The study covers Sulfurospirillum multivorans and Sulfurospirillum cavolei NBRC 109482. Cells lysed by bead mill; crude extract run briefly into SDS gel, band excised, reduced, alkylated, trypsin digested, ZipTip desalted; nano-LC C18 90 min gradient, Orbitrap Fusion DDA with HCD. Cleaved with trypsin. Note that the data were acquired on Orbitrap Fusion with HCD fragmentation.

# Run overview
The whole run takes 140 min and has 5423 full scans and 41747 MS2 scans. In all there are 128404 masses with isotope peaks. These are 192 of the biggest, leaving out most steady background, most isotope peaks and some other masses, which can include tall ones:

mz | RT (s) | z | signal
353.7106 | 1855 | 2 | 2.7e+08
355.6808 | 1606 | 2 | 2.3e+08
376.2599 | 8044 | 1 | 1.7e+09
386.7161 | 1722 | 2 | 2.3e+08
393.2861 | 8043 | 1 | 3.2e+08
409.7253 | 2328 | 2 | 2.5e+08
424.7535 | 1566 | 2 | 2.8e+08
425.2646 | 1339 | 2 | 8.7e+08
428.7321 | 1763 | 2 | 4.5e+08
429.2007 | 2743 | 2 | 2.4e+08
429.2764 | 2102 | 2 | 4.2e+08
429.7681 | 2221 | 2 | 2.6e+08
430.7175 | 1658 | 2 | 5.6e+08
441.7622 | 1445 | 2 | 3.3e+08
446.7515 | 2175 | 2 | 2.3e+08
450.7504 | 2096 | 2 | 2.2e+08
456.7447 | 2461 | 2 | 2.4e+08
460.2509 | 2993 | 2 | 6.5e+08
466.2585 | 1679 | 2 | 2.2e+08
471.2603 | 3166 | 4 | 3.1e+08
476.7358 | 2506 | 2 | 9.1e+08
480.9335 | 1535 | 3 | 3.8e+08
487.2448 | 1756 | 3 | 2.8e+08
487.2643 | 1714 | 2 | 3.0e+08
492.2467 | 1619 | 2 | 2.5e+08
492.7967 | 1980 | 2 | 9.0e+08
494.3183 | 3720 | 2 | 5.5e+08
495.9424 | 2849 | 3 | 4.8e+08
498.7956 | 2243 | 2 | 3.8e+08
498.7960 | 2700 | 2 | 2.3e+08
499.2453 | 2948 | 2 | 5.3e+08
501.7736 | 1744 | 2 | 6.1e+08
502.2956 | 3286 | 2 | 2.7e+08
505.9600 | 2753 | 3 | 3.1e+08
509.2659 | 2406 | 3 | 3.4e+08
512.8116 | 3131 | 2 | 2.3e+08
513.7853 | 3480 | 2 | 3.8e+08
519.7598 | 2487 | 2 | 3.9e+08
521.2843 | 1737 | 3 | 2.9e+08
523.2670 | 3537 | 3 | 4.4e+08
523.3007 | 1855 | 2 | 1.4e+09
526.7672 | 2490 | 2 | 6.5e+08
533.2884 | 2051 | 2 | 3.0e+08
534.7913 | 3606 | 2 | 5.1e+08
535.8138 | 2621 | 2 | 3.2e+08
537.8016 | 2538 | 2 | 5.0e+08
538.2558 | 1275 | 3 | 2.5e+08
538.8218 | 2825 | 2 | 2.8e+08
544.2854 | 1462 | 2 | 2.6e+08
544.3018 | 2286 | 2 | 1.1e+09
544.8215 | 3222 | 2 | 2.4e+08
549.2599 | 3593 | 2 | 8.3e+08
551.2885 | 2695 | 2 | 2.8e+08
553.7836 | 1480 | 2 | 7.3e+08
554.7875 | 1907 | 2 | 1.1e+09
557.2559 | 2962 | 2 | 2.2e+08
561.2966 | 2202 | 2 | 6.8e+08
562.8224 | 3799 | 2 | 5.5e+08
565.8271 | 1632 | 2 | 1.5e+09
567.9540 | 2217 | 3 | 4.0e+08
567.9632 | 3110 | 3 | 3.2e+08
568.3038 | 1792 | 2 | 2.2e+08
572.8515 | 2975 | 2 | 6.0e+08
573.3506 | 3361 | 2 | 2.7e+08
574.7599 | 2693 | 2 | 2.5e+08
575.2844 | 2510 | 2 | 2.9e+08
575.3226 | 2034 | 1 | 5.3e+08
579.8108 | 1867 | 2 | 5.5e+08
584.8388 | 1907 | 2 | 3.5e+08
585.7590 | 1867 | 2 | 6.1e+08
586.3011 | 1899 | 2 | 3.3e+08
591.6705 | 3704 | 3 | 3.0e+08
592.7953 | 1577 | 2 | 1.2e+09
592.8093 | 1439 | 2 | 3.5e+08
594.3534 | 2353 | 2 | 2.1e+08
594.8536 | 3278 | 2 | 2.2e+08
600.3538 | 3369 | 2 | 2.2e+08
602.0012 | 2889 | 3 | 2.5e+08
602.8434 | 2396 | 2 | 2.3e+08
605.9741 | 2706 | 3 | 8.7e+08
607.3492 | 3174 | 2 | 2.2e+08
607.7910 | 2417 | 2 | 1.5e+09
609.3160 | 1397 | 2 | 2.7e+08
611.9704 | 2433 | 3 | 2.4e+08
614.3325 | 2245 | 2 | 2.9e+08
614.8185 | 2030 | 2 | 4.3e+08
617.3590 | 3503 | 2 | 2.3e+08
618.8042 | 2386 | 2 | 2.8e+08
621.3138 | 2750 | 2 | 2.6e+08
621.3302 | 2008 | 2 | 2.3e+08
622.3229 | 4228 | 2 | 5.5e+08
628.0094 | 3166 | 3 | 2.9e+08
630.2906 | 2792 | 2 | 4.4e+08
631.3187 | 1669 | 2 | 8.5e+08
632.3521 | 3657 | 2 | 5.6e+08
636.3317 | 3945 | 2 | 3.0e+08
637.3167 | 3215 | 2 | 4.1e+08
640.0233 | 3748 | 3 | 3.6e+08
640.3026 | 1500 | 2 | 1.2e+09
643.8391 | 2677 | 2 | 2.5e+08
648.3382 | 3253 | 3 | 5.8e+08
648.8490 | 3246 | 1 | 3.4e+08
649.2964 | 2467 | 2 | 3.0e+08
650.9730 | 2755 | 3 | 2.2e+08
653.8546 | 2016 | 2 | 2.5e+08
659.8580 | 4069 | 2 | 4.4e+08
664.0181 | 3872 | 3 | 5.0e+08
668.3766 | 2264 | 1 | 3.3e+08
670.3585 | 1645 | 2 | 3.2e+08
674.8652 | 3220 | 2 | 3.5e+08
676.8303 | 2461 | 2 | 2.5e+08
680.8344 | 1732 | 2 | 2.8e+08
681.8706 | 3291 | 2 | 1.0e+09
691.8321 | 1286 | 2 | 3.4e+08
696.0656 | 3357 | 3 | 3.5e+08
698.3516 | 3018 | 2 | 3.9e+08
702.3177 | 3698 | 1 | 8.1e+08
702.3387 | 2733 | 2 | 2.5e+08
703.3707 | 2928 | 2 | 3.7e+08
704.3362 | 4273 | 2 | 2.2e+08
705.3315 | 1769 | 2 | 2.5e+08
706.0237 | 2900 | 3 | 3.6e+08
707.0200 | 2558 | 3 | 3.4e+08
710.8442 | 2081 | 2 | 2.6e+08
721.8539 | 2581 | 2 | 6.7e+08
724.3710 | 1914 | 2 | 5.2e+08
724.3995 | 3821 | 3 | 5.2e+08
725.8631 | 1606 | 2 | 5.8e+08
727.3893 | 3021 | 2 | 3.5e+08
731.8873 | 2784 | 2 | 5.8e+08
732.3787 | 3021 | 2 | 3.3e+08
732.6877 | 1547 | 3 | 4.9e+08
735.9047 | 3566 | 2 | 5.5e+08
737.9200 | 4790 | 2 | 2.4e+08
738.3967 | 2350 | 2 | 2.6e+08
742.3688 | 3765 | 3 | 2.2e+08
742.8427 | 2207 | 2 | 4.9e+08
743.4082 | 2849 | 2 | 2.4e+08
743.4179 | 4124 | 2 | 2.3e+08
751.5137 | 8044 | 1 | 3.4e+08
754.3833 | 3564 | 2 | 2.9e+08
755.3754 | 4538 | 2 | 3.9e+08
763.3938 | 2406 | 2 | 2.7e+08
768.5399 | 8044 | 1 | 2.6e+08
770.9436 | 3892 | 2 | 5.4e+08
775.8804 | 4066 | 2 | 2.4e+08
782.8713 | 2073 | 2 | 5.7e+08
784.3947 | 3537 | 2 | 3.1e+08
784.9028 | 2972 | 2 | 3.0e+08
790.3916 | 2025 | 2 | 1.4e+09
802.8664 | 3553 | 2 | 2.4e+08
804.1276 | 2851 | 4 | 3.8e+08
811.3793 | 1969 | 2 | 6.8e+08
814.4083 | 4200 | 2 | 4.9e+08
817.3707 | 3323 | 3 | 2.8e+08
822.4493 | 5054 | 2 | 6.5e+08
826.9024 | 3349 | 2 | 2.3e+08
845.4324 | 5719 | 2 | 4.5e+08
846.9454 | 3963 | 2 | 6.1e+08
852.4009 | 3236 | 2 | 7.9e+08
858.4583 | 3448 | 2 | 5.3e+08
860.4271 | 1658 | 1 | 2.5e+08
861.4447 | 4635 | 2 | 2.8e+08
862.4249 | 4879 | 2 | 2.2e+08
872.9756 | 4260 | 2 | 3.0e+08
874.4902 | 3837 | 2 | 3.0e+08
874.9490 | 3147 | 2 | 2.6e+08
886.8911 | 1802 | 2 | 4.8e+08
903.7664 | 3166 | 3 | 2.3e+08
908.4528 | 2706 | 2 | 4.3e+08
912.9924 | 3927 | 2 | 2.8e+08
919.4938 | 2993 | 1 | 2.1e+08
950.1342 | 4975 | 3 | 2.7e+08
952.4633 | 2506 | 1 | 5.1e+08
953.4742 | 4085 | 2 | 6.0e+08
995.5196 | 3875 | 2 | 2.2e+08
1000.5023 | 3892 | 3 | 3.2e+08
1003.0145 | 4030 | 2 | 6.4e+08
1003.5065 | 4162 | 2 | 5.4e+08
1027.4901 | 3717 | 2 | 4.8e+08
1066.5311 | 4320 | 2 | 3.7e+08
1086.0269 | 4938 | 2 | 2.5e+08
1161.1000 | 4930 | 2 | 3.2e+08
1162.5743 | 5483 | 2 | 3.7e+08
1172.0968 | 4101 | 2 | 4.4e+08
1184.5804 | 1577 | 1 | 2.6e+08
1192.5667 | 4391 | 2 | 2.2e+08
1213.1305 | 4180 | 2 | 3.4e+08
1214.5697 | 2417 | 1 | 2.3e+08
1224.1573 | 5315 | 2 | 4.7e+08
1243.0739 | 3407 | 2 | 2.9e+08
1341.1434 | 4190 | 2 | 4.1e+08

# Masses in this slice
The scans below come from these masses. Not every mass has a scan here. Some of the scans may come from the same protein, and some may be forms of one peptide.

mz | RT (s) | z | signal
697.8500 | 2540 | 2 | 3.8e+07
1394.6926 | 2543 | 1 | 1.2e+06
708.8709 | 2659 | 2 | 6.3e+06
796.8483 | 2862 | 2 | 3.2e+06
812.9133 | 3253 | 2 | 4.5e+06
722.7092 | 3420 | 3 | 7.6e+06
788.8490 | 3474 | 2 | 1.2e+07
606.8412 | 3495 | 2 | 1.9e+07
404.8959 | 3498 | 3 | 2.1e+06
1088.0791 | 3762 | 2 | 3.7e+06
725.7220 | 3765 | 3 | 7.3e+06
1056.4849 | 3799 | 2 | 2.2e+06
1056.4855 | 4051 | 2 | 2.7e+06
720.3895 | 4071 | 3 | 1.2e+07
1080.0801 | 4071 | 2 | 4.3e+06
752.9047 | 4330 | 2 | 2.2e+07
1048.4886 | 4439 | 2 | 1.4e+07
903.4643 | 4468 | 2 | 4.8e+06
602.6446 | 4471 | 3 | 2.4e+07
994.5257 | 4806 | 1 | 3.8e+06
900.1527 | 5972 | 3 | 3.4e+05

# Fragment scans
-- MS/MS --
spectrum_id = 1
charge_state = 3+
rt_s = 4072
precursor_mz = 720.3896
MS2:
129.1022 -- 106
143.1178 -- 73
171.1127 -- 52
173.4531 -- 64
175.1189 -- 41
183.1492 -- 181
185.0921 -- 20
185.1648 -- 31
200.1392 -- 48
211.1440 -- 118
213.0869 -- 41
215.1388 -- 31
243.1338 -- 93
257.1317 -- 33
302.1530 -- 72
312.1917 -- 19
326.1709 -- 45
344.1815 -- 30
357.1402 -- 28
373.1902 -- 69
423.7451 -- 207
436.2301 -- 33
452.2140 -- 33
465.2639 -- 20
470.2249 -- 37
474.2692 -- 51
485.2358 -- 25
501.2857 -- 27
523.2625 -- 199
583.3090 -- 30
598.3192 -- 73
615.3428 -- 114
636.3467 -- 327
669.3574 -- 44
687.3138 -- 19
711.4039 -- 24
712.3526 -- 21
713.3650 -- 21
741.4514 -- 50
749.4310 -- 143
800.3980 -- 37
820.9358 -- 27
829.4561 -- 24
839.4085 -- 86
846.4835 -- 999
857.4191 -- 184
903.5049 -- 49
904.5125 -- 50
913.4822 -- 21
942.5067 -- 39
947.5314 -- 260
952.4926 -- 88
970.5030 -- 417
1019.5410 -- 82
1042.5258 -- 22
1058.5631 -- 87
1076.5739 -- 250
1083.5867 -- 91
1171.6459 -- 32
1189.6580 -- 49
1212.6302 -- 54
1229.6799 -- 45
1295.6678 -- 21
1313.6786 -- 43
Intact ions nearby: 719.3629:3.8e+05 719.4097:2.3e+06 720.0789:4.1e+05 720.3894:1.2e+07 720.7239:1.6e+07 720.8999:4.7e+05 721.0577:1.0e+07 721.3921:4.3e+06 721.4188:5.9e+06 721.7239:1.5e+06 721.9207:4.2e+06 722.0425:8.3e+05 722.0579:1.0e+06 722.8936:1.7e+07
Peptide call: GLMAKPDGSIIETPIISNFR, 0.99
From: DNA-directed RNA polymerase subunit beta' (rpoC, A0AA86AKX5)
Peak labels: {"y7": 846.48, "b10": 970.50, "y5": 636.35, "y8": 947.53, "y9": 1076.57, "y7++": 423.75, "y4": 523.26, "b9": 857.42, "internal PI-CO": 183.15, "y6": 749.43, "internal PI": 211.14, "internal IE": 243.13, "b11": 1083.59, "b10-H2O": 952.49, "y9-H2O": 1058.56, "b9-H2O": 839.41, "a2": 143.12, "b3": 302.15, "b4": 373.19, "b12": 1212.63, "b2": 171.11, "y8++": 474.27, "y10": 1189.66, "internal AK": 200.14, "internal IET-H2O": 326.17, "b13": 1313.68, "internal PD": 213.09, "y1": 175.12, "a10": 942.51, "internal PDGSI": 470.22, "y3": 436.23, "y10-H2O": 1171.65, "internal IE-CO": 215.14, "internal PDGSII": 583.31, "internal IET": 344.18, "internal PDGS": 357.14, "y15-H2O++": 820.94, "b5": 501.29, "y7-NH3": 829.46, "b13-H2O": 1295.67, "b7": 713.37, "y8-H2O++": 465.26, "internal PD-CO": 185.09, "internal TPI": 312.19}

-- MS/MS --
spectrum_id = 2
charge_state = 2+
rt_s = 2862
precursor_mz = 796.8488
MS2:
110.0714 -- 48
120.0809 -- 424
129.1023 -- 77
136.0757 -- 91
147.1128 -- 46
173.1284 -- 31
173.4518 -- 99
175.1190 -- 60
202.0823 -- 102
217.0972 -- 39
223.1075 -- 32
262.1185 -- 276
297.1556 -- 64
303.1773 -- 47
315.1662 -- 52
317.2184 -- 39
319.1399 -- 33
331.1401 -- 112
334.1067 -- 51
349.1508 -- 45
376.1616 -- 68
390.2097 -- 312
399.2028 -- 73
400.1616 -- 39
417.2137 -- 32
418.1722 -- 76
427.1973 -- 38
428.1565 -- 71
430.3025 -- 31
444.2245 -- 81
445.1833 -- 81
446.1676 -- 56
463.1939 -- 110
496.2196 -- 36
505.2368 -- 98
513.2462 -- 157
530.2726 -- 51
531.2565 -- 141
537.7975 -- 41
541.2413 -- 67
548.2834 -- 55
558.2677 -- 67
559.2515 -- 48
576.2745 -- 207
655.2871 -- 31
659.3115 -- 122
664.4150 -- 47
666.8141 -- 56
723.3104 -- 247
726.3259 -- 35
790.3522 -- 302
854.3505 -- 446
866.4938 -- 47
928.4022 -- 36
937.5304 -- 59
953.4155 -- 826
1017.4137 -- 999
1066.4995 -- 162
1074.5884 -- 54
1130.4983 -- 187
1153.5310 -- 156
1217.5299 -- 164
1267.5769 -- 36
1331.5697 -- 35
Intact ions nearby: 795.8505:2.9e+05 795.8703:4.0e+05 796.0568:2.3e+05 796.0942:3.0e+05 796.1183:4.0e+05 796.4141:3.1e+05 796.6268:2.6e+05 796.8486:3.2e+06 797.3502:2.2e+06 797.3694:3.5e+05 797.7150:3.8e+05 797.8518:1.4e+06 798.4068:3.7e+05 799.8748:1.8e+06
Peptide call: GGFNSIYMM[+15.9949]ADSGAR, 0.98
From: DNA-directed RNA polymerase subunit beta' (rpoC, A0AA86AKX5)
Peak labels: {"b9": 1017.41, "y9-CH4SO": 953.42, "y8": 854.35, "immonium F": 120.08, "y4": 390.21, "y8-CH4SO": 790.35, "b3": 262.12, "y7": 723.31, "b6": 576.27, "y10": 1130.50, "y11": 1217.53, "y10-CH4SO": 1066.50, "y11-CH4SO": 1153.53, "y7-CH4SO": 659.31, "internal FNS-H2O": 331.14, "b5": 463.19, "internal NS": 202.08, "y5": 505.24, "immonium Y": 136.08, "b5-H2O": 445.18, "b4": 376.16, "b6-H2O": 558.27, "internal NSI-H2O": 297.16, "y1": 175.12, "b5-NH3": 446.17, "a6": 548.28, "internal NSI": 315.17, "internal M[+15.9949]AD": 334.11, "b6-NH3": 559.25, "y3": 303.18, "internal FNS": 349.15, "y12-CH4SO": 1267.58, "y12": 1331.57, "internal GFN": 319.14}

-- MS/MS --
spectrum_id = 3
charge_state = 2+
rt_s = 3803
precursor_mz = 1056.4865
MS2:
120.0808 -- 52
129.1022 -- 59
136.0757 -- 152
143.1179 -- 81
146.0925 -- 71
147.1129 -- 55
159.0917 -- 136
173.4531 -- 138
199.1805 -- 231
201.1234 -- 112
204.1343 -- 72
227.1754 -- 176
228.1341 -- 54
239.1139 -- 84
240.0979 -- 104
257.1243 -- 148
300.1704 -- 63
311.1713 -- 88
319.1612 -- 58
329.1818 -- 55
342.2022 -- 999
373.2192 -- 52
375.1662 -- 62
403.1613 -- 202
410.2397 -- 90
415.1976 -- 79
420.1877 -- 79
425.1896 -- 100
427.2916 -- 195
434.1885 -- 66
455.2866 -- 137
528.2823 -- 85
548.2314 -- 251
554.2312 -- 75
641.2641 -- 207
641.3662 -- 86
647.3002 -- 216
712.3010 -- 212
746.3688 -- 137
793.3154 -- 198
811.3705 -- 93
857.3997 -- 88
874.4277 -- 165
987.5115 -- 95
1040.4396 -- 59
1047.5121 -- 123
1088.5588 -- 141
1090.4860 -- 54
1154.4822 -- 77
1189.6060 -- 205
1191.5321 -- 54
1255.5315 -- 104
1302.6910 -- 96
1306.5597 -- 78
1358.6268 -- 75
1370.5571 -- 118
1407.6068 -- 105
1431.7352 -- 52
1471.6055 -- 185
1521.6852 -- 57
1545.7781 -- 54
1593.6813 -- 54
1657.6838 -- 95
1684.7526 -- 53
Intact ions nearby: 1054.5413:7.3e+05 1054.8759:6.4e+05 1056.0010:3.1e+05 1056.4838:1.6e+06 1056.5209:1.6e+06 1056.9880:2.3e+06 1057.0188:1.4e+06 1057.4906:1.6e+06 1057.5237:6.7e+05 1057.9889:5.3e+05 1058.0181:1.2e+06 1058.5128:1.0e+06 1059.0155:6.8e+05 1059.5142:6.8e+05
Peptide call: IIDIWTDTNNDVASEMM[+15.9949]K, 0.55; alternatively IIDIWTDTNNDVASEM[+15.9949]MK, 0.45
From: DNA-directed RNA polymerase subunit beta' (rpoC, A0AA86AKX5)
Peak labels (best match): {"b3": 342.20, "a2": 199.18, "y6": 712.30, "y5": 641.26, "internal WTD": 403.16, "a4": 427.29, "y13": 1471.61, "b2": 227.18, "b4": 455.29, "immonium W": 159.09, "y12": 1370.56, "y13-CH4SO": 1407.61, "y11": 1255.53, "y3": 425.19, "y14": 1657.68, "y7": 811.37, "b5": 641.37, "internal IDIW": 528.28, "internal DIW": 415.20, "y12-CH4SO": 1306.56, "y10": 1154.48, "y4": 554.23, "internal IW": 300.17, "y1-H2O": 129.10, "y9": 1040.44, "y1": 147.11, "y11-CH4SO": 1191.53, "y10-CH4SO": 1090.49, "y14-CH4SO": 1593.68}

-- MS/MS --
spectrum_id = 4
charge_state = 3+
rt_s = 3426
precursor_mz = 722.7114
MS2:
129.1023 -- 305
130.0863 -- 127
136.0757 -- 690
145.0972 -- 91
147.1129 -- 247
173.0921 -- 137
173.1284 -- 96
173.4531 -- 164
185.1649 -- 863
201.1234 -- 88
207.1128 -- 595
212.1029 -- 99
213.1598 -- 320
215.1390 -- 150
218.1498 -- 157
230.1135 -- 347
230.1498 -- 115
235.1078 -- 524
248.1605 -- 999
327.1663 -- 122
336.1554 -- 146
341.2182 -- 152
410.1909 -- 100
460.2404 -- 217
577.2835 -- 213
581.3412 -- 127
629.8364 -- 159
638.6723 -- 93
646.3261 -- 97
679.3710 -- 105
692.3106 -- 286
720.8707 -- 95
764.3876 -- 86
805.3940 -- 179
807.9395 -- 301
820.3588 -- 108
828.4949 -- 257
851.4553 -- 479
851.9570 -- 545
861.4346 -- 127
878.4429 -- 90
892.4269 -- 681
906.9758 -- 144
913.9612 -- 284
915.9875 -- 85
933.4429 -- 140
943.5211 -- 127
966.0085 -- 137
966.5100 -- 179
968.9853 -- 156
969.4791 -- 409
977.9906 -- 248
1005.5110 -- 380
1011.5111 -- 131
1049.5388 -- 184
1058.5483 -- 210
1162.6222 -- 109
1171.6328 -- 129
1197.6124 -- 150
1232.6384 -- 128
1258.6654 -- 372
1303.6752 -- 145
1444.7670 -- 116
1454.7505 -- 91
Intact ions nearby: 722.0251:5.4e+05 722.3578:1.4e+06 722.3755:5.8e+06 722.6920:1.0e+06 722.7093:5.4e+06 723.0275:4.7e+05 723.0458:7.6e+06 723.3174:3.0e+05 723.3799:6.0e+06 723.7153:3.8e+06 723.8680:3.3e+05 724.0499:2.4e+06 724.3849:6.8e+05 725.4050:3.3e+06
Peptide call: YATQSGISVSIDDIRVPDTK picked at isotope +1, 0.99
From: DNA-directed RNA polymerase subunit beta' (rpoC, A0AA86AKX5)
Peak labels: {"y2": 248.16, "immonium Y": 136.08, "a2": 207.11, "y16++ iso1": 851.96, "b2": 235.11, "y16++": 851.46, "y11": 1258.67, "internal TQ": 230.11, "y1-H2O": 129.10, "y15++": 807.94, "y7": 828.49, "y1": 147.11, "y4": 460.24, "y9": 1058.55, "y18++ iso1": 966.51, "y11++": 629.84, "b3": 336.16, "y17-NH3++": 906.98, "y18++": 966.01, "y3-H2O++": 173.09, "y10": 1171.63, "y1-NH3": 130.09, "y8": 943.52, "y13": 1444.77, "y2-H2O": 230.15, "y12++": 679.37, "internal TQ-H2O": 212.10, "internal IS-CO": 173.13, "internal IS": 201.12}

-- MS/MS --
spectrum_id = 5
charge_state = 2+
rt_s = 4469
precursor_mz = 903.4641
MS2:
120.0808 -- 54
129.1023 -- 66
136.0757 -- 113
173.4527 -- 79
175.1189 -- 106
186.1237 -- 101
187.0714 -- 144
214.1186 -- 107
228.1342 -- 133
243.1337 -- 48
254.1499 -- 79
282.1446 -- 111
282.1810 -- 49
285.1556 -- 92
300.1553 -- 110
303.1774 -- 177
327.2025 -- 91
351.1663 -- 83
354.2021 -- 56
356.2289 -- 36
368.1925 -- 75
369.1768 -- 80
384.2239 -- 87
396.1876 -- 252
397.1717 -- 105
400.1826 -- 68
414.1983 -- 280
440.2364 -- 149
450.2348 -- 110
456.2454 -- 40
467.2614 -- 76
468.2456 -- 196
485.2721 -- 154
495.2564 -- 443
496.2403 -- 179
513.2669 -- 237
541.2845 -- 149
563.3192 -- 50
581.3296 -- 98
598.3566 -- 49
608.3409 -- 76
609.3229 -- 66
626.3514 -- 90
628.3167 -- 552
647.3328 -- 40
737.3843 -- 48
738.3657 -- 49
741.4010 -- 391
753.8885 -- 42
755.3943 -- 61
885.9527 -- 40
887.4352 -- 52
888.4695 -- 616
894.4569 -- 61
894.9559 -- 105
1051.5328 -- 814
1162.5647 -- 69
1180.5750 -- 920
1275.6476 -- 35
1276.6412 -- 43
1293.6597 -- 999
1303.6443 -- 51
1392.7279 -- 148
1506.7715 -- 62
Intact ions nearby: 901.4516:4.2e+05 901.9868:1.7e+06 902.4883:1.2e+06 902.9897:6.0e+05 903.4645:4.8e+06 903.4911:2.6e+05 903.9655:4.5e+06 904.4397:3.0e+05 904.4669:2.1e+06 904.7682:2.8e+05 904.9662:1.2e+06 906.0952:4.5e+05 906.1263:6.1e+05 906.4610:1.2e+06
Peptide call: EGLNVLEYFISTHGAR, 0.99
From: DNA-directed RNA polymerase subunit beta' (rpoC, A0AA86AKX5)
Peak labels: {"y11": 1293.66, "y10": 1180.58, "y9": 1051.53, "y8": 888.47, "y6": 628.32, "b5-H2O": 495.26, "y7": 741.40, "b4": 414.20, "b4-H2O": 396.19, "b5": 513.27, "b5-NH3": 496.24, "y3": 303.18, "a5": 485.27, "y5": 541.28, "y4": 440.24, "y12": 1392.73, "b2": 187.07, "internal LN": 228.13, "immonium Y": 136.08, "b3-H2O": 282.14, "b3": 300.16, "internal NV": 214.12, "y1": 175.12, "prec-NH3++": 894.96, "b4-NH3": 397.17, "internal NV-CO": 186.12, "internal GLN": 285.16, "internal LNV": 327.20, "b6": 626.35, "internal GLNV": 384.22, "b6-H2O": 608.34, "y10-H2O": 1162.56, "b6-NH3": 609.32, "y13": 1506.77, "prec-H2O++": 894.46, "b7": 755.39, "immonium F": 120.08, "a6": 598.36, "b7-NH3": 738.37, "internal LE": 243.13, "b7-H2O": 737.38, "y11-NH3": 1276.64, "y13++": 753.89, "y11++": 647.33, "internal NVLE": 456.25, "y11-H2O": 1275.65}

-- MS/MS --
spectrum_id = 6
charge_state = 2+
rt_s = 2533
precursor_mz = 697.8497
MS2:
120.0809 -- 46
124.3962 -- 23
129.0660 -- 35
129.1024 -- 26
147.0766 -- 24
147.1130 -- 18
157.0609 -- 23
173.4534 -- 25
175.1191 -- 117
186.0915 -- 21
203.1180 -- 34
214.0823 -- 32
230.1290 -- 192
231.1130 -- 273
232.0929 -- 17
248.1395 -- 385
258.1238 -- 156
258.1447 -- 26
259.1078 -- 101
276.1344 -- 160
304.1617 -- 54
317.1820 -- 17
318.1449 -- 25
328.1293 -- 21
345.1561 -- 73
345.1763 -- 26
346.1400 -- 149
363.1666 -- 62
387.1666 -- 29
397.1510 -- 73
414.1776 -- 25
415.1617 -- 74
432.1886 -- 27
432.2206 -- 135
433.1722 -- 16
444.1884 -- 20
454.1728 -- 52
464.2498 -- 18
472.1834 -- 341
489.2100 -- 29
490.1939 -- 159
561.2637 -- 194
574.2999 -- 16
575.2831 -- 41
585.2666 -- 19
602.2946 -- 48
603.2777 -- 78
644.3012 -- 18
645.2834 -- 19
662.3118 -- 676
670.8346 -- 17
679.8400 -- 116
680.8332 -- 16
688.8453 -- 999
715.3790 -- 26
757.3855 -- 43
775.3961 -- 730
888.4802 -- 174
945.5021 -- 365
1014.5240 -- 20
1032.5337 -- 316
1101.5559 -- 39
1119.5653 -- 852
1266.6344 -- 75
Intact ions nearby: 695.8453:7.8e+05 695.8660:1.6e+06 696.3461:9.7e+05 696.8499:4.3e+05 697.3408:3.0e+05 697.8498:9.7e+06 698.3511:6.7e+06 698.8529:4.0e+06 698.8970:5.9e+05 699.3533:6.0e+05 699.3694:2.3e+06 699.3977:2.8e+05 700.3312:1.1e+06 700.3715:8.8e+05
Peptide call: QFSSGLLTEQER, 0.99
From: DNA-directed RNA polymerase subunit beta' (rpoC, A0AA86AKX5)
Peak labels: {"prec-H2O++": 688.85, "y10": 1119.57, "y6": 775.40, "y5": 662.31, "a2": 248.14, "y8": 945.50, "y9": 1032.53, "y4": 561.26, "y7": 888.48, "b2": 276.13, "b5-NH3": 490.19, "b2-H2O": 258.12, "b3-NH3": 346.14, "y3": 432.22, "y1": 175.12, "b2-NH3": 259.11, "b6-NH3": 603.28, "y11": 1266.63, "b3-H2O": 345.16, "b3": 363.17, "y2": 304.16, "b6-H2O": 602.29, "immonium F": 120.08, "y6-H2O": 757.39, "y10-H2O": 1101.56, "internal SSG-H2O": 214.08, "b5-H2O": 489.21, "b4-H2O": 432.19, "internal SGL": 258.14, "internal SSGL": 345.18, "b7-H2O": 715.38, "y9-H2O": 1014.52, "y5-NH3": 645.28, "y5-H2O": 644.30, "y8-H2O++": 464.25, "internal SSG": 232.09, "b4-NH3": 433.17}

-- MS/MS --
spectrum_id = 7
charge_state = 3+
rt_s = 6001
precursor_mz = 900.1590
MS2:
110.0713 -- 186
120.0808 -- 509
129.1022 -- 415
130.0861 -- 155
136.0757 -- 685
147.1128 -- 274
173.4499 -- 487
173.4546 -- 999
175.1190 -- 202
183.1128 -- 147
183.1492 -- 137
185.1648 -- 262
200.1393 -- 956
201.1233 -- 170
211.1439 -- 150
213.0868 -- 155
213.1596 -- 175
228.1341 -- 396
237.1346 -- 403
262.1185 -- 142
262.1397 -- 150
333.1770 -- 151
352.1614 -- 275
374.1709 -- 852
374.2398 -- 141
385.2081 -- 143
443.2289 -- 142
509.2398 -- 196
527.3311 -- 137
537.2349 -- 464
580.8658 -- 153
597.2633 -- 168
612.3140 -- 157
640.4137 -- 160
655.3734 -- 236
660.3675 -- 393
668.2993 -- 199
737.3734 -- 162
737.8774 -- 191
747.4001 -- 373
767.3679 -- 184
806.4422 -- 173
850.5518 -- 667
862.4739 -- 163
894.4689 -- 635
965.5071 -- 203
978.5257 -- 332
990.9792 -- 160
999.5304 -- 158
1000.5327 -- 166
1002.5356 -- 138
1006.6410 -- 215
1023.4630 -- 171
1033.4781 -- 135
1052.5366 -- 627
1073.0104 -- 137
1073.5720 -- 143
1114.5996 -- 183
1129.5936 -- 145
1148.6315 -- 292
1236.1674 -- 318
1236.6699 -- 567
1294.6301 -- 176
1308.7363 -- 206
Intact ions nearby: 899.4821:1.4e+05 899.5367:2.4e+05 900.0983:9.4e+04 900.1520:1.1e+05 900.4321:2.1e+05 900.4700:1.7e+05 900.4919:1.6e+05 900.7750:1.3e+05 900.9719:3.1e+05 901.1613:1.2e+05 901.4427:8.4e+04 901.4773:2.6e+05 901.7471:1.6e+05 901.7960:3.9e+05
Peptide call: NIGGLVDHIFKEGGIGITAGFLDNLK, 0.60
From: DNA-directed RNA polymerase subunit beta' (rpoC, A0AA86AKX5), if the peptide is right
Peak labels: {"a2": 200.14, "y24++ iso1": 1236.67, "immonium F": 120.08, "y1-H2O": 129.10, "b2": 228.13, "y9": 978.53, "y24++": 1236.17, "y11": 1148.63, "internal VDH": 352.16, "y1": 147.11, "immonium H": 110.07, "y7": 806.44, "y1-NH3": 130.09, "internal GLVD": 385.21, "y3": 374.24}

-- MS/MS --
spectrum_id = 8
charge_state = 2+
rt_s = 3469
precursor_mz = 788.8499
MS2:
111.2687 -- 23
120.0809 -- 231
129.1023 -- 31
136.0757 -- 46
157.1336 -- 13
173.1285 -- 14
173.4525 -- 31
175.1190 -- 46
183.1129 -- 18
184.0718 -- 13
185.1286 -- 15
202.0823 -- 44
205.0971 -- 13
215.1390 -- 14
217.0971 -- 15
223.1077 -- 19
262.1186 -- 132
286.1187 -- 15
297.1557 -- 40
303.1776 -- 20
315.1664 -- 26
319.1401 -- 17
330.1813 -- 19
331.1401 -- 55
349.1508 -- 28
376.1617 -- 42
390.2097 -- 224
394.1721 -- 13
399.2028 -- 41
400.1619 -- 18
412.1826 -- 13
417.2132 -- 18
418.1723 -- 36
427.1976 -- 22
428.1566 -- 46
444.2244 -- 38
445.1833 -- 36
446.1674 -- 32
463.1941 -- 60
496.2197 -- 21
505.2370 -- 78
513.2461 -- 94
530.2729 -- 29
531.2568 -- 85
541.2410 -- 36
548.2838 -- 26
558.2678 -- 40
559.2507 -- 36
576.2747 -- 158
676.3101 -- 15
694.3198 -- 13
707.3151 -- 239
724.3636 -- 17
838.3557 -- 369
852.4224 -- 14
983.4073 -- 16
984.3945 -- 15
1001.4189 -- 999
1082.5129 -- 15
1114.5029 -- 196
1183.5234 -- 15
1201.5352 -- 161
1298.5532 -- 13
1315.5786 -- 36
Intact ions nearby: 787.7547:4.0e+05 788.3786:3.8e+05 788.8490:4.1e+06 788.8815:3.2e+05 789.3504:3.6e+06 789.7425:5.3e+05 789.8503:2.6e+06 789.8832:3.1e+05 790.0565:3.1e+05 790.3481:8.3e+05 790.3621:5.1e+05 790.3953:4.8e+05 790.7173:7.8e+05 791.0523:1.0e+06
Against scan 2, this peptide measures about 16.00 Da lighter. Recurring here: that scan's b3, b4, b5, b6, y1, y3, y4 and y5. Moved by the same mass: that scan's b9 to 1001.42, y7 to 707.32, y8 to 838.36, y10 to 1114.50, y11 to 1201.54.
Peptide call: GGFNSIYMMADSGAR, 0.99
From: DNA-directed RNA polymerase subunit beta' (rpoC, A0AA86AKX5)
Peak labels: {"b9": 1001.42, "y8": 838.36, "y7": 707.32, "immonium F": 120.08, "y4": 390.21, "y10": 1114.50, "y11": 1201.54, "b6": 576.27, "b3": 262.12, "y5": 505.24, "b5": 463.19, "internal FNS-H2O": 331.14, "y1": 175.12, "immonium Y": 136.08, "internal NS": 202.08, "b4": 376.16, "internal NSI-H2O": 297.16, "b6-H2O": 558.27, "y12": 1315.58, "b6-NH3": 559.25, "b5-H2O": 445.18, "b5-NH3": 446.17, "internal FNS": 349.15, "a6": 548.28, "internal NSI": 315.17, "y3": 303.18, "internal GFN": 319.14, "b9-H2O": 983.41, "y11-H2O": 1183.52, "b9-NH3": 984.39, "y12-NH3": 1298.55, "internal NS-H2O": 184.07, "internal GF": 205.10}

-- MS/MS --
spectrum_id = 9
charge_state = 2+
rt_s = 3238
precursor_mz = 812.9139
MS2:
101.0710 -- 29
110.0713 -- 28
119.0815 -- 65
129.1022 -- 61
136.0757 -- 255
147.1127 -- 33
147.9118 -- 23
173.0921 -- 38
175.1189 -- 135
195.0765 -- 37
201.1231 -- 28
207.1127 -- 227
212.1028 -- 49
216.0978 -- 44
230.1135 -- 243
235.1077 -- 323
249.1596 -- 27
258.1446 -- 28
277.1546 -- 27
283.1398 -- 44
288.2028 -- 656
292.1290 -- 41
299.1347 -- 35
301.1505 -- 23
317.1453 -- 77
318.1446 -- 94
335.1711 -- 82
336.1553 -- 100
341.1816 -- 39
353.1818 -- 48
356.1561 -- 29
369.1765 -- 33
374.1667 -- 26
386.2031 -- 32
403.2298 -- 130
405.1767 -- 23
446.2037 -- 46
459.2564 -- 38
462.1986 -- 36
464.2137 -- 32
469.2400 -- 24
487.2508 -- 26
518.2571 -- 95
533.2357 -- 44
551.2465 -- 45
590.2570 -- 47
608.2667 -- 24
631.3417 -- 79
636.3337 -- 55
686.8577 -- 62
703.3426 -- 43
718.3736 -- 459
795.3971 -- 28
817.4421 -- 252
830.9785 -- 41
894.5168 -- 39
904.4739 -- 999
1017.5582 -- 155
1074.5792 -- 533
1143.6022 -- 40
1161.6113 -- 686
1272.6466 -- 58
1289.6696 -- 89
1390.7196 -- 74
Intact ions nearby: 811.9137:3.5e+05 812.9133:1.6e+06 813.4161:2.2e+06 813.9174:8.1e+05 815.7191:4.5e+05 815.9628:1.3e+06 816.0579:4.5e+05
Peptide call: YATQSGISVSIDDIR, 0.99
From: DNA-directed RNA polymerase subunit beta' (rpoC, A0AA86AKX5)
Peak labels: {"y8": 904.47, "y11": 1161.61, "y2": 288.20, "y10": 1074.58, "y6": 718.37, "b2": 235.11, "immonium Y": 136.08, "y7": 817.44, "internal TQ": 230.11, "a2": 207.11, "y9": 1017.56, "y1": 175.12, "y3": 403.23, "b3": 336.16, "y4": 518.26, "b3-H2O": 318.14, "y12": 1289.67, "y5": 631.34, "internal TQS": 317.15, "y13": 1390.72, "y13-H2O++": 686.86, "y12-NH3": 1272.65, "y12-H2O++": 636.33, "internal TQ-H2O": 212.10, "b6-H2O": 590.26, "b4-H2O": 446.20, "b5": 551.25, "b5-H2O": 533.24, "internal QS": 216.10, "internal ATQ-H2O": 283.14, "b7-H2O": 703.34, "y11-H2O": 1143.60, "internal AT": 173.09, "internal TQS-H2O": 299.13, "y3-NH3": 386.20, "b4": 464.21, "immonium Q": 101.07, "internal SGI": 258.14, "internal IS": 201.12, "internal TQSG": 374.17, "b6": 608.27, "internal ATQ": 301.15}

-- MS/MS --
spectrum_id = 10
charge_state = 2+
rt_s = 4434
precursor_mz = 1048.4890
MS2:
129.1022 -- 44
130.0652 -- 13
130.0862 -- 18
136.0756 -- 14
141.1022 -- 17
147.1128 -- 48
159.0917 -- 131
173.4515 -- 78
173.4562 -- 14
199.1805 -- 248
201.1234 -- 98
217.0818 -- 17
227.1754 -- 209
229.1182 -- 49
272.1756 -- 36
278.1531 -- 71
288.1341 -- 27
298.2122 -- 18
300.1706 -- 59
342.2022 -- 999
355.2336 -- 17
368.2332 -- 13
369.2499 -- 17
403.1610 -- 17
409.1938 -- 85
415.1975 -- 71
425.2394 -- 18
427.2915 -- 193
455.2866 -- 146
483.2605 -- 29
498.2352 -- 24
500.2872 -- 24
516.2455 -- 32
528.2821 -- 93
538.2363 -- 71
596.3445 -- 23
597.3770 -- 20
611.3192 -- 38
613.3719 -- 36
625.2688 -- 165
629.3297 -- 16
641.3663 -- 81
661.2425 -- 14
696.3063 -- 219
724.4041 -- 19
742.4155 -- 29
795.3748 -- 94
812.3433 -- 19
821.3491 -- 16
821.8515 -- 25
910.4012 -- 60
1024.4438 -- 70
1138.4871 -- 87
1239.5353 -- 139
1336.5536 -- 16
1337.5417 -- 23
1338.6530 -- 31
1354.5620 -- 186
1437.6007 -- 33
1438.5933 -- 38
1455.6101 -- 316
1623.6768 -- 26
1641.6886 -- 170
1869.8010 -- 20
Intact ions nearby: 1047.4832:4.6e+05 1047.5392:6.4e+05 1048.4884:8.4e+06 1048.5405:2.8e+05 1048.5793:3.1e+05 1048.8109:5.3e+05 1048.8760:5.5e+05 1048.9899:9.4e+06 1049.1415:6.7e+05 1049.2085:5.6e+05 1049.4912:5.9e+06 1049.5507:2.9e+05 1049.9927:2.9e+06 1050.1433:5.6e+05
Peptide call: IIDIWTDTNNDVASEMMK, 0.99
From: DNA-directed RNA polymerase subunit beta' (rpoC, A0AA86AKX5)
Peak labels: {"b3": 342.20, "y13": 1455.61, "a2": 199.18, "y6": 696.31, "b2": 227.18, "a4": 427.29, "y12": 1354.56, "y14": 1641.69, "y5": 625.27, "b4": 455.29, "y11": 1239.54, "immonium W": 159.09, "internal ID-CO": 201.12, "y7": 795.37, "internal IDIW": 528.28, "y10": 1138.49, "y3": 409.19, "b5": 641.37, "y2": 278.15, "internal DIW": 415.20, "y4": 538.24, "y9": 1024.44, "y8": 910.40, "internal IW": 300.17, "internal ID": 229.12, "y1": 147.11, "y1-H2O": 129.10, "y13-NH3": 1438.59, "a5": 613.37, "internal IW-CO": 272.18, "y13-H2O": 1437.60, "internal DIWT": 516.25, "b6": 742.42, "internal WT": 288.13, "y14-H2O": 1623.68, "y14++ iso1": 821.85, "y12-NH3": 1337.54, "y16": 1869.80, "y14-H2O++": 812.34, "b6-H2O": 724.40, "y1-NH3": 130.09, "internal WTD": 403.16, "internal TD": 217.08, "y12-H2O": 1336.55, "y14++": 821.35}

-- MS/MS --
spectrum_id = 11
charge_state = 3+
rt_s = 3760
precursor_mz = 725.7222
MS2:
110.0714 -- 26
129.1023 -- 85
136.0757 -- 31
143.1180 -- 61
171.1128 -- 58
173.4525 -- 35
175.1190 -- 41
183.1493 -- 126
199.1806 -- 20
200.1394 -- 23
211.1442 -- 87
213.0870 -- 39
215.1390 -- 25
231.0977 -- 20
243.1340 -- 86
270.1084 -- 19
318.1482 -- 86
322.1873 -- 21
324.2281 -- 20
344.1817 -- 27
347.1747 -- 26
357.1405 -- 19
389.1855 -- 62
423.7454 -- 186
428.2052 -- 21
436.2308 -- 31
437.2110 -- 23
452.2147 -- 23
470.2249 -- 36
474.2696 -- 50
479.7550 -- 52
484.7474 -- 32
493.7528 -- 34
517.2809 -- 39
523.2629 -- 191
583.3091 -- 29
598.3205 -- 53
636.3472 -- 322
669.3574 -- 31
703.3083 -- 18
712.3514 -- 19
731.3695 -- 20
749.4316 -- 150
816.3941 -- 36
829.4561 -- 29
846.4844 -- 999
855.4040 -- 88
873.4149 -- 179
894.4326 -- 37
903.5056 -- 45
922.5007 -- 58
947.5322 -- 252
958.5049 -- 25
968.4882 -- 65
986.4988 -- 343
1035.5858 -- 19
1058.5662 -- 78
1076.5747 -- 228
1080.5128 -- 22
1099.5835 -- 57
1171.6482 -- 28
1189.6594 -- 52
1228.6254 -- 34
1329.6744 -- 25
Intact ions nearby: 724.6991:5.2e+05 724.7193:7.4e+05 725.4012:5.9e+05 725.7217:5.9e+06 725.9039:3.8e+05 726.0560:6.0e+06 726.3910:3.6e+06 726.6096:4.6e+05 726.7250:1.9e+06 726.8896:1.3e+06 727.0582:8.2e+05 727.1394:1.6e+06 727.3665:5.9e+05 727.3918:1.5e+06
Against scan 1, the neutral mass is about 16.00 Da heavier. The peaks in common include that scan's y5, y6, y7, y7++, y8, y8++, y9 and y10. Moved by the same mass: that scan's b3 to 318.15, b4 to 389.19, b5 to 517.28, b9 to 873.41, b10 to 986.50.
Peptide call: GLM[+15.9949]AKPDGSIIETPIISNFR, 0.99
From: DNA-directed RNA polymerase subunit beta' (rpoC, A0AA86AKX5)
Peak labels: {"y7": 846.48, "b10": 986.50, "y5": 636.35, "y8": 947.53, "y9": 1076.57, "y4": 523.26, "y7++": 423.75, "b9": 873.41, "y6": 749.43, "internal PI-CO": 183.15, "b9-H2O": 855.40, "internal PI": 211.14, "b3": 318.15, "internal IE": 243.13, "y9-H2O": 1058.57, "b10-H2O": 968.49, "b4": 389.19, "a2": 143.12, "b10-CH4SO": 922.50, "b2": 171.11, "b11": 1099.58, "y10": 1189.66, "y8++": 474.27, "y1": 175.12, "internal PD": 213.09, "b5": 517.28, "internal PDGSI": 470.22, "b10++": 493.75, "b12": 1228.63, "b10-H2O++": 484.75, "y3": 436.23, "internal PDGSII": 583.31, "y7-NH3": 829.46, "y10-H2O": 1171.65, "internal IET": 344.18, "internal M[+15.9949]AK": 347.17, "internal IE-CO": 215.14, "a10": 958.50, "b13": 1329.67, "internal AK": 200.14, "b9++": 437.21, "b9-H2O++": 428.21, "y2": 322.19, "internal ET": 231.10, "internal PII": 324.23, "internal PDGS": 357.14, "b11-CH4SO": 1035.59, "internal PDG": 270.11}

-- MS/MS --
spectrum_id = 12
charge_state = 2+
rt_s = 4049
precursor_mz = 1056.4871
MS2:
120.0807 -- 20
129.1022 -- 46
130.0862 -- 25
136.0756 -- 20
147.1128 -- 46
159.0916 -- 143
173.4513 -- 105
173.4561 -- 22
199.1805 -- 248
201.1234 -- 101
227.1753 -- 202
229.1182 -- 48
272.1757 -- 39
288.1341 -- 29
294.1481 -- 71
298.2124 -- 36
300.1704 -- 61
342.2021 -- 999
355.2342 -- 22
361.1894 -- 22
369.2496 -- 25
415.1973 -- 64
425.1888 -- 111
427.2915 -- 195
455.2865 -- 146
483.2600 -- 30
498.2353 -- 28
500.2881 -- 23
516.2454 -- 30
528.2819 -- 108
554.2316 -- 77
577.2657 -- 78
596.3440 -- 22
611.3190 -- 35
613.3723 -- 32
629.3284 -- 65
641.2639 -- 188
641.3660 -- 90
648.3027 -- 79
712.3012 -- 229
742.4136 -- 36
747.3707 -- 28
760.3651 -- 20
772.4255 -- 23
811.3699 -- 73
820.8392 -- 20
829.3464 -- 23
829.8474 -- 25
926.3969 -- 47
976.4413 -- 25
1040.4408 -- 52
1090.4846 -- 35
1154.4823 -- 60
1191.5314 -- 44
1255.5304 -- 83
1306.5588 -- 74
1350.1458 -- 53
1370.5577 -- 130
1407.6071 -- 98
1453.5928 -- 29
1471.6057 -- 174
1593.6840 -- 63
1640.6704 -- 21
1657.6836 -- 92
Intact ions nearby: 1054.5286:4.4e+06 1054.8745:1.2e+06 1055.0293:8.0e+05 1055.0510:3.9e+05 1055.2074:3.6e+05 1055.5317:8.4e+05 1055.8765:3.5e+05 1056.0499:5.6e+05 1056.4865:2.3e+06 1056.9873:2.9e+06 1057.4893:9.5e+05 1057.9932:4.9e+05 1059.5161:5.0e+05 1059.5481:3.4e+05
Compared with scan 10, the neutral mass is about 16.00 Da heavier. Recurring here: scan 10's b2, b3, b4, b5, b6 and y1. Moved by the same mass: scan 10's y2 to 294.15, y3 to 425.19, y4 to 554.23, y5 to 641.26, y6 to 712.30.
Peptide call: IIDIWTDTNNDVASEMM[+15.9949]K, 0.95
From: DNA-directed RNA polymerase subunit beta' (rpoC, A0AA86AKX5)
Peak labels: {"b3": 342.20, "a2": 199.18, "y6": 712.30, "b2": 227.18, "a4": 427.29, "y5": 641.26, "y13": 1471.61, "b4": 455.29, "immonium W": 159.09, "y12": 1370.56, "y3": 425.19, "internal IDIW": 528.28, "internal ID-CO": 201.12, "y13-CH4SO": 1407.61, "y14": 1657.68, "b5": 641.37, "y11": 1255.53, "y6-CH4SO": 648.30, "y5-CH4SO": 577.27, "y4": 554.23, "y12-CH4SO": 1306.56, "y7": 811.37, "y2": 294.15, "internal DIW": 415.20, "y14-CH4SO": 1593.68, "internal IW": 300.17, "y10": 1154.48, "y9": 1040.44, "internal ID": 229.12, "y8": 926.40, "y1-H2O": 129.10, "y1": 147.11, "y11-CH4SO": 1191.53, "internal IW-CO": 272.18, "b6": 742.41, "y10-CH4SO": 1090.48, "a5": 613.37, "internal DIWT": 516.25, "y13-H2O": 1453.59, "internal WT": 288.13, "y7-CH4SO": 747.37, "y9-CH4SO": 976.44, "y14++ iso1": 829.85, "y1-NH3": 130.09, "y14++": 829.35, "y3-CH4SO": 361.19, "y14-NH3": 1640.67, "y14-NH3++": 820.84}

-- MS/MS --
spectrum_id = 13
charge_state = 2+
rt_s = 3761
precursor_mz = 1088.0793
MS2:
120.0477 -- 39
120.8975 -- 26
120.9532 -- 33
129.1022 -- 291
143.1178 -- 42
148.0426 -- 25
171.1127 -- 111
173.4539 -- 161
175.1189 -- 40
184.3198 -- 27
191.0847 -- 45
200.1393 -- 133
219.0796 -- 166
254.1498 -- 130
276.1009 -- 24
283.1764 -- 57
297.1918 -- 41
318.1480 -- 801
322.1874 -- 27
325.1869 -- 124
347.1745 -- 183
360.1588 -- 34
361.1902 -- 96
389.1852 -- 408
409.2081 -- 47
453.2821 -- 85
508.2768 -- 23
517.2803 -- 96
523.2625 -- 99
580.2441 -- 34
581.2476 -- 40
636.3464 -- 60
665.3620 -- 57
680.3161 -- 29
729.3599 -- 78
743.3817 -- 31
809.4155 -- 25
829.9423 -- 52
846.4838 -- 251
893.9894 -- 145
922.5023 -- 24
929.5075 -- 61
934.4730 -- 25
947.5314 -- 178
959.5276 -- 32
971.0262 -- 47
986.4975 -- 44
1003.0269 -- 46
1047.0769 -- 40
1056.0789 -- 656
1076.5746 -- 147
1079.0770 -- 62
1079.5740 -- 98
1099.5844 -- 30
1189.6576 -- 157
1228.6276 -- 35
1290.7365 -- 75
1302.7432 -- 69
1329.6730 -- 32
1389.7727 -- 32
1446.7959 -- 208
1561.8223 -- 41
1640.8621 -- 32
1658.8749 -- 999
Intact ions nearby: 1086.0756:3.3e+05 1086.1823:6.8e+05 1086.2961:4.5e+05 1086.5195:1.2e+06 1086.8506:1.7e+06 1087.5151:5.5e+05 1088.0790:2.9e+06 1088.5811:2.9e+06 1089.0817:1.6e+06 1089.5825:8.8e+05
The same neutral mass as scan 11, at another charge and at about the same time. Recurring here: scan 11's y1, y2, y4, y5, y7, y8, y9 and y10.
Peptide call: GLM[+15.9949]AKPDGSIIETPIISNFR, 0.99
From: DNA-directed RNA polymerase subunit beta' (rpoC, A0AA86AKX5)
Peak labels: {"y15": 1658.87, "b3": 318.15, "prec-CH4SO++": 1056.08, "b4": 389.19, "y7": 846.48, "y13": 1446.80, "internal M[+15.9949]AK": 347.17, "y8": 947.53, "internal M[+15.9949]A": 219.08, "y10": 1189.66, "y9": 1076.57, "y16++": 893.99, "internal AK": 200.14, "b3-CH4SO": 254.15, "b4-CH4SO": 325.19, "b2": 171.11, "y4": 523.26, "prec-NH3++": 1079.57, "a4": 361.19, "b5": 517.28, "b5-CH4SO": 453.28, "b7": 729.36, "y11": 1302.74, "prec-H2O++": 1079.08, "y17++": 929.51, "y5": 636.35, "b7-CH4SO": 665.36, "y15++": 829.94, "y18-CH4SO++": 971.03, "y18++": 1003.03, "internal M[+15.9949]A-CO": 191.08, "b10": 986.50, "a2": 143.12, "internal AKP": 297.19, "y14": 1561.82, "y1": 175.12, "b12": 1228.63, "y12": 1389.77, "b13": 1329.67, "y15-H2O": 1640.86, "b11": 1099.58, "y2": 322.19, "b9-CH4SO": 809.42, "b10-CH4SO": 922.50}

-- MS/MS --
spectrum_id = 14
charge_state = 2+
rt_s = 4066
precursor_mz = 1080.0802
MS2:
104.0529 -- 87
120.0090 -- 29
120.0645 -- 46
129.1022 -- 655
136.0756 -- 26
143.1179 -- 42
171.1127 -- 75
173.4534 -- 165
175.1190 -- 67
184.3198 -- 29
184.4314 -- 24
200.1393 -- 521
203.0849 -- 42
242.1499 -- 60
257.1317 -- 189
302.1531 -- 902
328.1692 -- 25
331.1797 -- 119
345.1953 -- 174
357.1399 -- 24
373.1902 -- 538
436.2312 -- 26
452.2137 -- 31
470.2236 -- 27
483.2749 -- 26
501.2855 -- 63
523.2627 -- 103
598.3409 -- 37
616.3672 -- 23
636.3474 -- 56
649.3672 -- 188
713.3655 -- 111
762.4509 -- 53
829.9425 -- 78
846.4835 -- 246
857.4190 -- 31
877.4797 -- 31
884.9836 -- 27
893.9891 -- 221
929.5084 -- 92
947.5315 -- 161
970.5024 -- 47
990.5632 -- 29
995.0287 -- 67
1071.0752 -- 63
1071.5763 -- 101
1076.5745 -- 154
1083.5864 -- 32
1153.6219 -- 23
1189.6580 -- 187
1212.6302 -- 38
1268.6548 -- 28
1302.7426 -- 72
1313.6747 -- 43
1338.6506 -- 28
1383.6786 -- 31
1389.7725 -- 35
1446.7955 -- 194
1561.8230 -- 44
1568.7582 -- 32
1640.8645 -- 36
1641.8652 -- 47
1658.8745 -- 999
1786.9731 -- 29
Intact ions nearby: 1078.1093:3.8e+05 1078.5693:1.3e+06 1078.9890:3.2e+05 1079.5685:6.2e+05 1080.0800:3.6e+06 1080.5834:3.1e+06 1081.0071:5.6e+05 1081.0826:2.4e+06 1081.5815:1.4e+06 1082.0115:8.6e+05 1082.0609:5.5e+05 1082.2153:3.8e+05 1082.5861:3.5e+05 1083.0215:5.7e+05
The same neutral mass as scan 1, in a different charge state and at about the same time. The peaks in common include that scan's y1, y3, y4, y5, y7, y8, y9 and y10.
Peptide call: GLMAKPDGSIIETPIISNFR, 0.99
From: DNA-directed RNA polymerase subunit beta' (rpoC, A0AA86AKX5)
Peak labels: {"y15": 1658.87, "b3": 302.15, "b4": 373.19, "internal AK": 200.14, "y7": 846.48, "y16++": 893.99, "y13": 1446.80, "y10": 1189.66, "a4": 345.20, "y8": 947.53, "y9": 1076.57, "internal MAK": 331.18, "b7": 713.37, "y4": 523.26, "prec-NH3++": 1071.58, "y17++": 929.51, "immonium M": 104.05, "y15++": 829.94, "b2": 171.11, "y11": 1302.74, "y18++": 995.03, "y1": 175.12, "b5": 501.29, "prec-H2O++": 1071.08, "y5": 636.35, "b10": 970.50, "y15-H2O iso1": 1641.87, "y14": 1561.82, "b13": 1313.67, "a2": 143.12, "internal MA": 203.08, "b12": 1212.63, "b6": 598.34, "y15-H2O": 1640.86, "y12": 1389.77, "b11": 1083.59, "b9": 857.42, "y16": 1786.97, "y16-H2O++": 884.98, "internal PDGSI": 470.22, "b5-H2O": 483.27, "y3": 436.23, "internal PDGS": 357.14}
Further peaks fit a co-eluting peptide: VSGGYEGQDDYLDIPTYIR/2 at m/z 1081.01, with y5 649.37, y6 762.45, y7 877.48, y8 990.56, y9 1153.62, y10 1268.65, y11 1383.68, y13 1568.76

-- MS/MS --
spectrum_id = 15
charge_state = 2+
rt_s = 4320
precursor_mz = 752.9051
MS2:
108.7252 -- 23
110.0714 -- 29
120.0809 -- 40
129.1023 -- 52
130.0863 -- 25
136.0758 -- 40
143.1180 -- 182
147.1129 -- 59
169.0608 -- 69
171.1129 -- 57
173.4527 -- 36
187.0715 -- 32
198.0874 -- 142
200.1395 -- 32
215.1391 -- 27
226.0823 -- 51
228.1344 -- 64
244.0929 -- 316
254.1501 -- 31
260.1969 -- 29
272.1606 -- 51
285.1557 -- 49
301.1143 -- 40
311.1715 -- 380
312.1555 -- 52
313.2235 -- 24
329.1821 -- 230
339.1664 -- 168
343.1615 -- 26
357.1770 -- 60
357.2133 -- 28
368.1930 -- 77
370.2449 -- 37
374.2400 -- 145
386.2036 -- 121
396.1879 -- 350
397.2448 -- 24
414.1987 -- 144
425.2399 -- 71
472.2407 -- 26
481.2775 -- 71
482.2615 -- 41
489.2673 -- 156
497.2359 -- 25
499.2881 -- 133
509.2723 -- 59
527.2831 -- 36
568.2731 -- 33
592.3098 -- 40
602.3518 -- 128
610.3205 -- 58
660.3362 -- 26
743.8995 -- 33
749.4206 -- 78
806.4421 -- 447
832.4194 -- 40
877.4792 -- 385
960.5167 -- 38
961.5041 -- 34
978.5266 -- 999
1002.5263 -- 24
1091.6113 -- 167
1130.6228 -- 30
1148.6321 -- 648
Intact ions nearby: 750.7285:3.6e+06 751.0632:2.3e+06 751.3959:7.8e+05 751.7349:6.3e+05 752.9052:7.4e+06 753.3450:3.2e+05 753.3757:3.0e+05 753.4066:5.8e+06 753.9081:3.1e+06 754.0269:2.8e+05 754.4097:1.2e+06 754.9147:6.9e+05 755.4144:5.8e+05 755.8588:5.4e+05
Peptide call: EGGIGITAGFLDNLK, 0.99
From: DNA-directed RNA polymerase subunit beta' (rpoC, A0AA86AKX5)
Peak labels: {"y9": 978.53, "y11": 1148.63, "y7": 806.44, "y8": 877.48, "b5-H2O": 396.19, "b3": 244.09, "a4": 329.18, "internal GI-CO": 143.12, "b4-H2O": 339.17, "y10": 1091.61, "y4": 489.27, "y3": 374.24, "b5": 414.20, "a6": 499.29, "y5": 602.35, "a5": 386.20, "y6": 749.42, "b2-H2O": 169.06, "internal NL": 228.13, "b4": 357.18, "b6-H2O": 509.27, "y1": 147.11, "b7-H2O": 610.32, "internal GI": 171.11, "y1-H2O": 129.10, "b3-H2O": 226.08, "internal GIT": 272.16, "internal GGIG": 285.16, "immonium F": 120.08, "y9-H2O": 960.52, "b6": 527.28, "y9-NH3": 961.50, "prec-H2O++": 743.90, "b2": 187.07, "internal NL-CO": 200.14, "internal GIT-H2O": 254.15, "y11-H2O": 1130.62, "y2": 260.20, "y3-NH3": 357.21, "internal IT": 215.14, "y4-NH3": 472.24, "internal LDN": 343.16, "y1-NH3": 130.09}

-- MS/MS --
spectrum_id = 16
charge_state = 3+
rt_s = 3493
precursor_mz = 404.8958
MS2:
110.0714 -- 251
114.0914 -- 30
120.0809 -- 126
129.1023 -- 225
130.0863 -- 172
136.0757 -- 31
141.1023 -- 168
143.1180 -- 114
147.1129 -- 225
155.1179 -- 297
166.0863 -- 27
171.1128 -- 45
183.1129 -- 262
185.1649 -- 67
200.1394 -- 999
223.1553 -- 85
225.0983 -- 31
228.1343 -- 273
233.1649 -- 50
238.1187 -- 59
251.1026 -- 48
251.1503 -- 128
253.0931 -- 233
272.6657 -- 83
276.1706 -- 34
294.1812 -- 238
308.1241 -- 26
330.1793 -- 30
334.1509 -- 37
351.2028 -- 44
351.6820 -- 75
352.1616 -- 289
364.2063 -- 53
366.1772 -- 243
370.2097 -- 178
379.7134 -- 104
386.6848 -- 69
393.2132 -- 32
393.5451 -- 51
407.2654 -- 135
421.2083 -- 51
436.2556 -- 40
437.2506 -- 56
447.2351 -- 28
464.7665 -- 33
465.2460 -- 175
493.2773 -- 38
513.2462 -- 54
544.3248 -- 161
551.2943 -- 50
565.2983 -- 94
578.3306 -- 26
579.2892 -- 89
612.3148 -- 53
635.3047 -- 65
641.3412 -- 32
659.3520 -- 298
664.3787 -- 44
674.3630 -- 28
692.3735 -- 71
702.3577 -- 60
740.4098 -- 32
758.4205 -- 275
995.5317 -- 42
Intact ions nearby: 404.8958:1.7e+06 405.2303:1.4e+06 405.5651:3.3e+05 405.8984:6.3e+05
Peptide call: NIGGLVDHIFK, 0.99
From: DNA-directed RNA polymerase subunit beta' (rpoC, A0AA86AKX5)
Peak labels: {"a2": 200.14, "y5": 659.35, "internal VDH": 352.16, "y6": 758.42, "b2": 228.13, "immonium H": 110.07, "internal DHI": 366.18, "y2": 294.18, "internal DH": 253.09, "y1": 147.11, "y1-H2O": 129.10, "internal LVDH": 465.25, "y1-NH3": 130.09, "y4": 544.32, "y3": 407.27, "internal HI": 251.15, "immonium F": 120.08, "internal IG-CO": 143.12, "y6++": 379.71, "internal HI-CO": 223.16, "y4++": 272.67, "b5-H2O": 437.25, "internal DHIF": 513.25, "internal IG": 171.11, "y7++": 436.26, "y9++": 493.28, "y2-H2O": 276.17, "y8++": 464.77, "y5-H2O": 641.34, "y6-H2O": 740.41, "internal DH-CO": 225.10, "y5++": 330.18}

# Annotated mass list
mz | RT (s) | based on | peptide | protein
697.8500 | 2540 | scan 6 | QFSSGLLTEQER | rpoC
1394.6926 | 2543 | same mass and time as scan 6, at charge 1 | QFSSGLLTEQER | rpoC
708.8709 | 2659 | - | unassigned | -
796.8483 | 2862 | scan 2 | GGFNSIYMM[+15.9949]ADSGAR | rpoC
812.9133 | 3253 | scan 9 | YATQSGISVSIDDIR | rpoC
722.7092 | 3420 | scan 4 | YATQSGISVSIDDIRVPDTK picked at isotope +1 | rpoC
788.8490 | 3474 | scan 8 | GGFNSIYMMADSGAR | rpoC
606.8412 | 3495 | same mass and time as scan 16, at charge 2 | NIGGLVDHIFK | rpoC
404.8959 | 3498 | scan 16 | NIGGLVDHIFK | rpoC
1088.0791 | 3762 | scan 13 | GLM[+15.9949]AKPDGSIIETPIISNFR | rpoC
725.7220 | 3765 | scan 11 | GLM[+15.9949]AKPDGSIIETPIISNFR | rpoC
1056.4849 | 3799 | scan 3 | IIDIWTDTNNDVASEMM[+15.9949]K (site uncertain) | rpoC
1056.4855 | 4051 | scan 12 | IIDIWTDTNNDVASEMM[+15.9949]K | rpoC
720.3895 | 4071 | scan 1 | GLMAKPDGSIIETPIISNFR | rpoC
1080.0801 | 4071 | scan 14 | GLMAKPDGSIIETPIISNFR | rpoC
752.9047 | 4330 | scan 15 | EGGIGITAGFLDNLK | rpoC
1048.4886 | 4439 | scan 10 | IIDIWTDTNNDVASEMMK | rpoC
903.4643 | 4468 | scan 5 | EGLNVLEYFISTHGAR | rpoC
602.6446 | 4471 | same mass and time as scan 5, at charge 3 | EGLNVLEYFISTHGAR | rpoC
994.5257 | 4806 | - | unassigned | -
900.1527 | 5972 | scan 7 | NIGGLVDHIFKEGGIGITAGFLDNLK (uncertain) | rpoC, if the peptide is right

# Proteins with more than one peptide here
- Scans 1, 2, 3, 4, 5, 6, 8, 9, 10, 11, 12, 13, 14, 15 and 16: 9 peptides of DNA-directed RNA polymerase subunit beta' (rpoC, A0AA86AKX5). These scans cover residues 597-622, 628-647, 664-675, 679-696, 703-717 and 731-766 of its 1508 residues. Scan 7 may belong here too.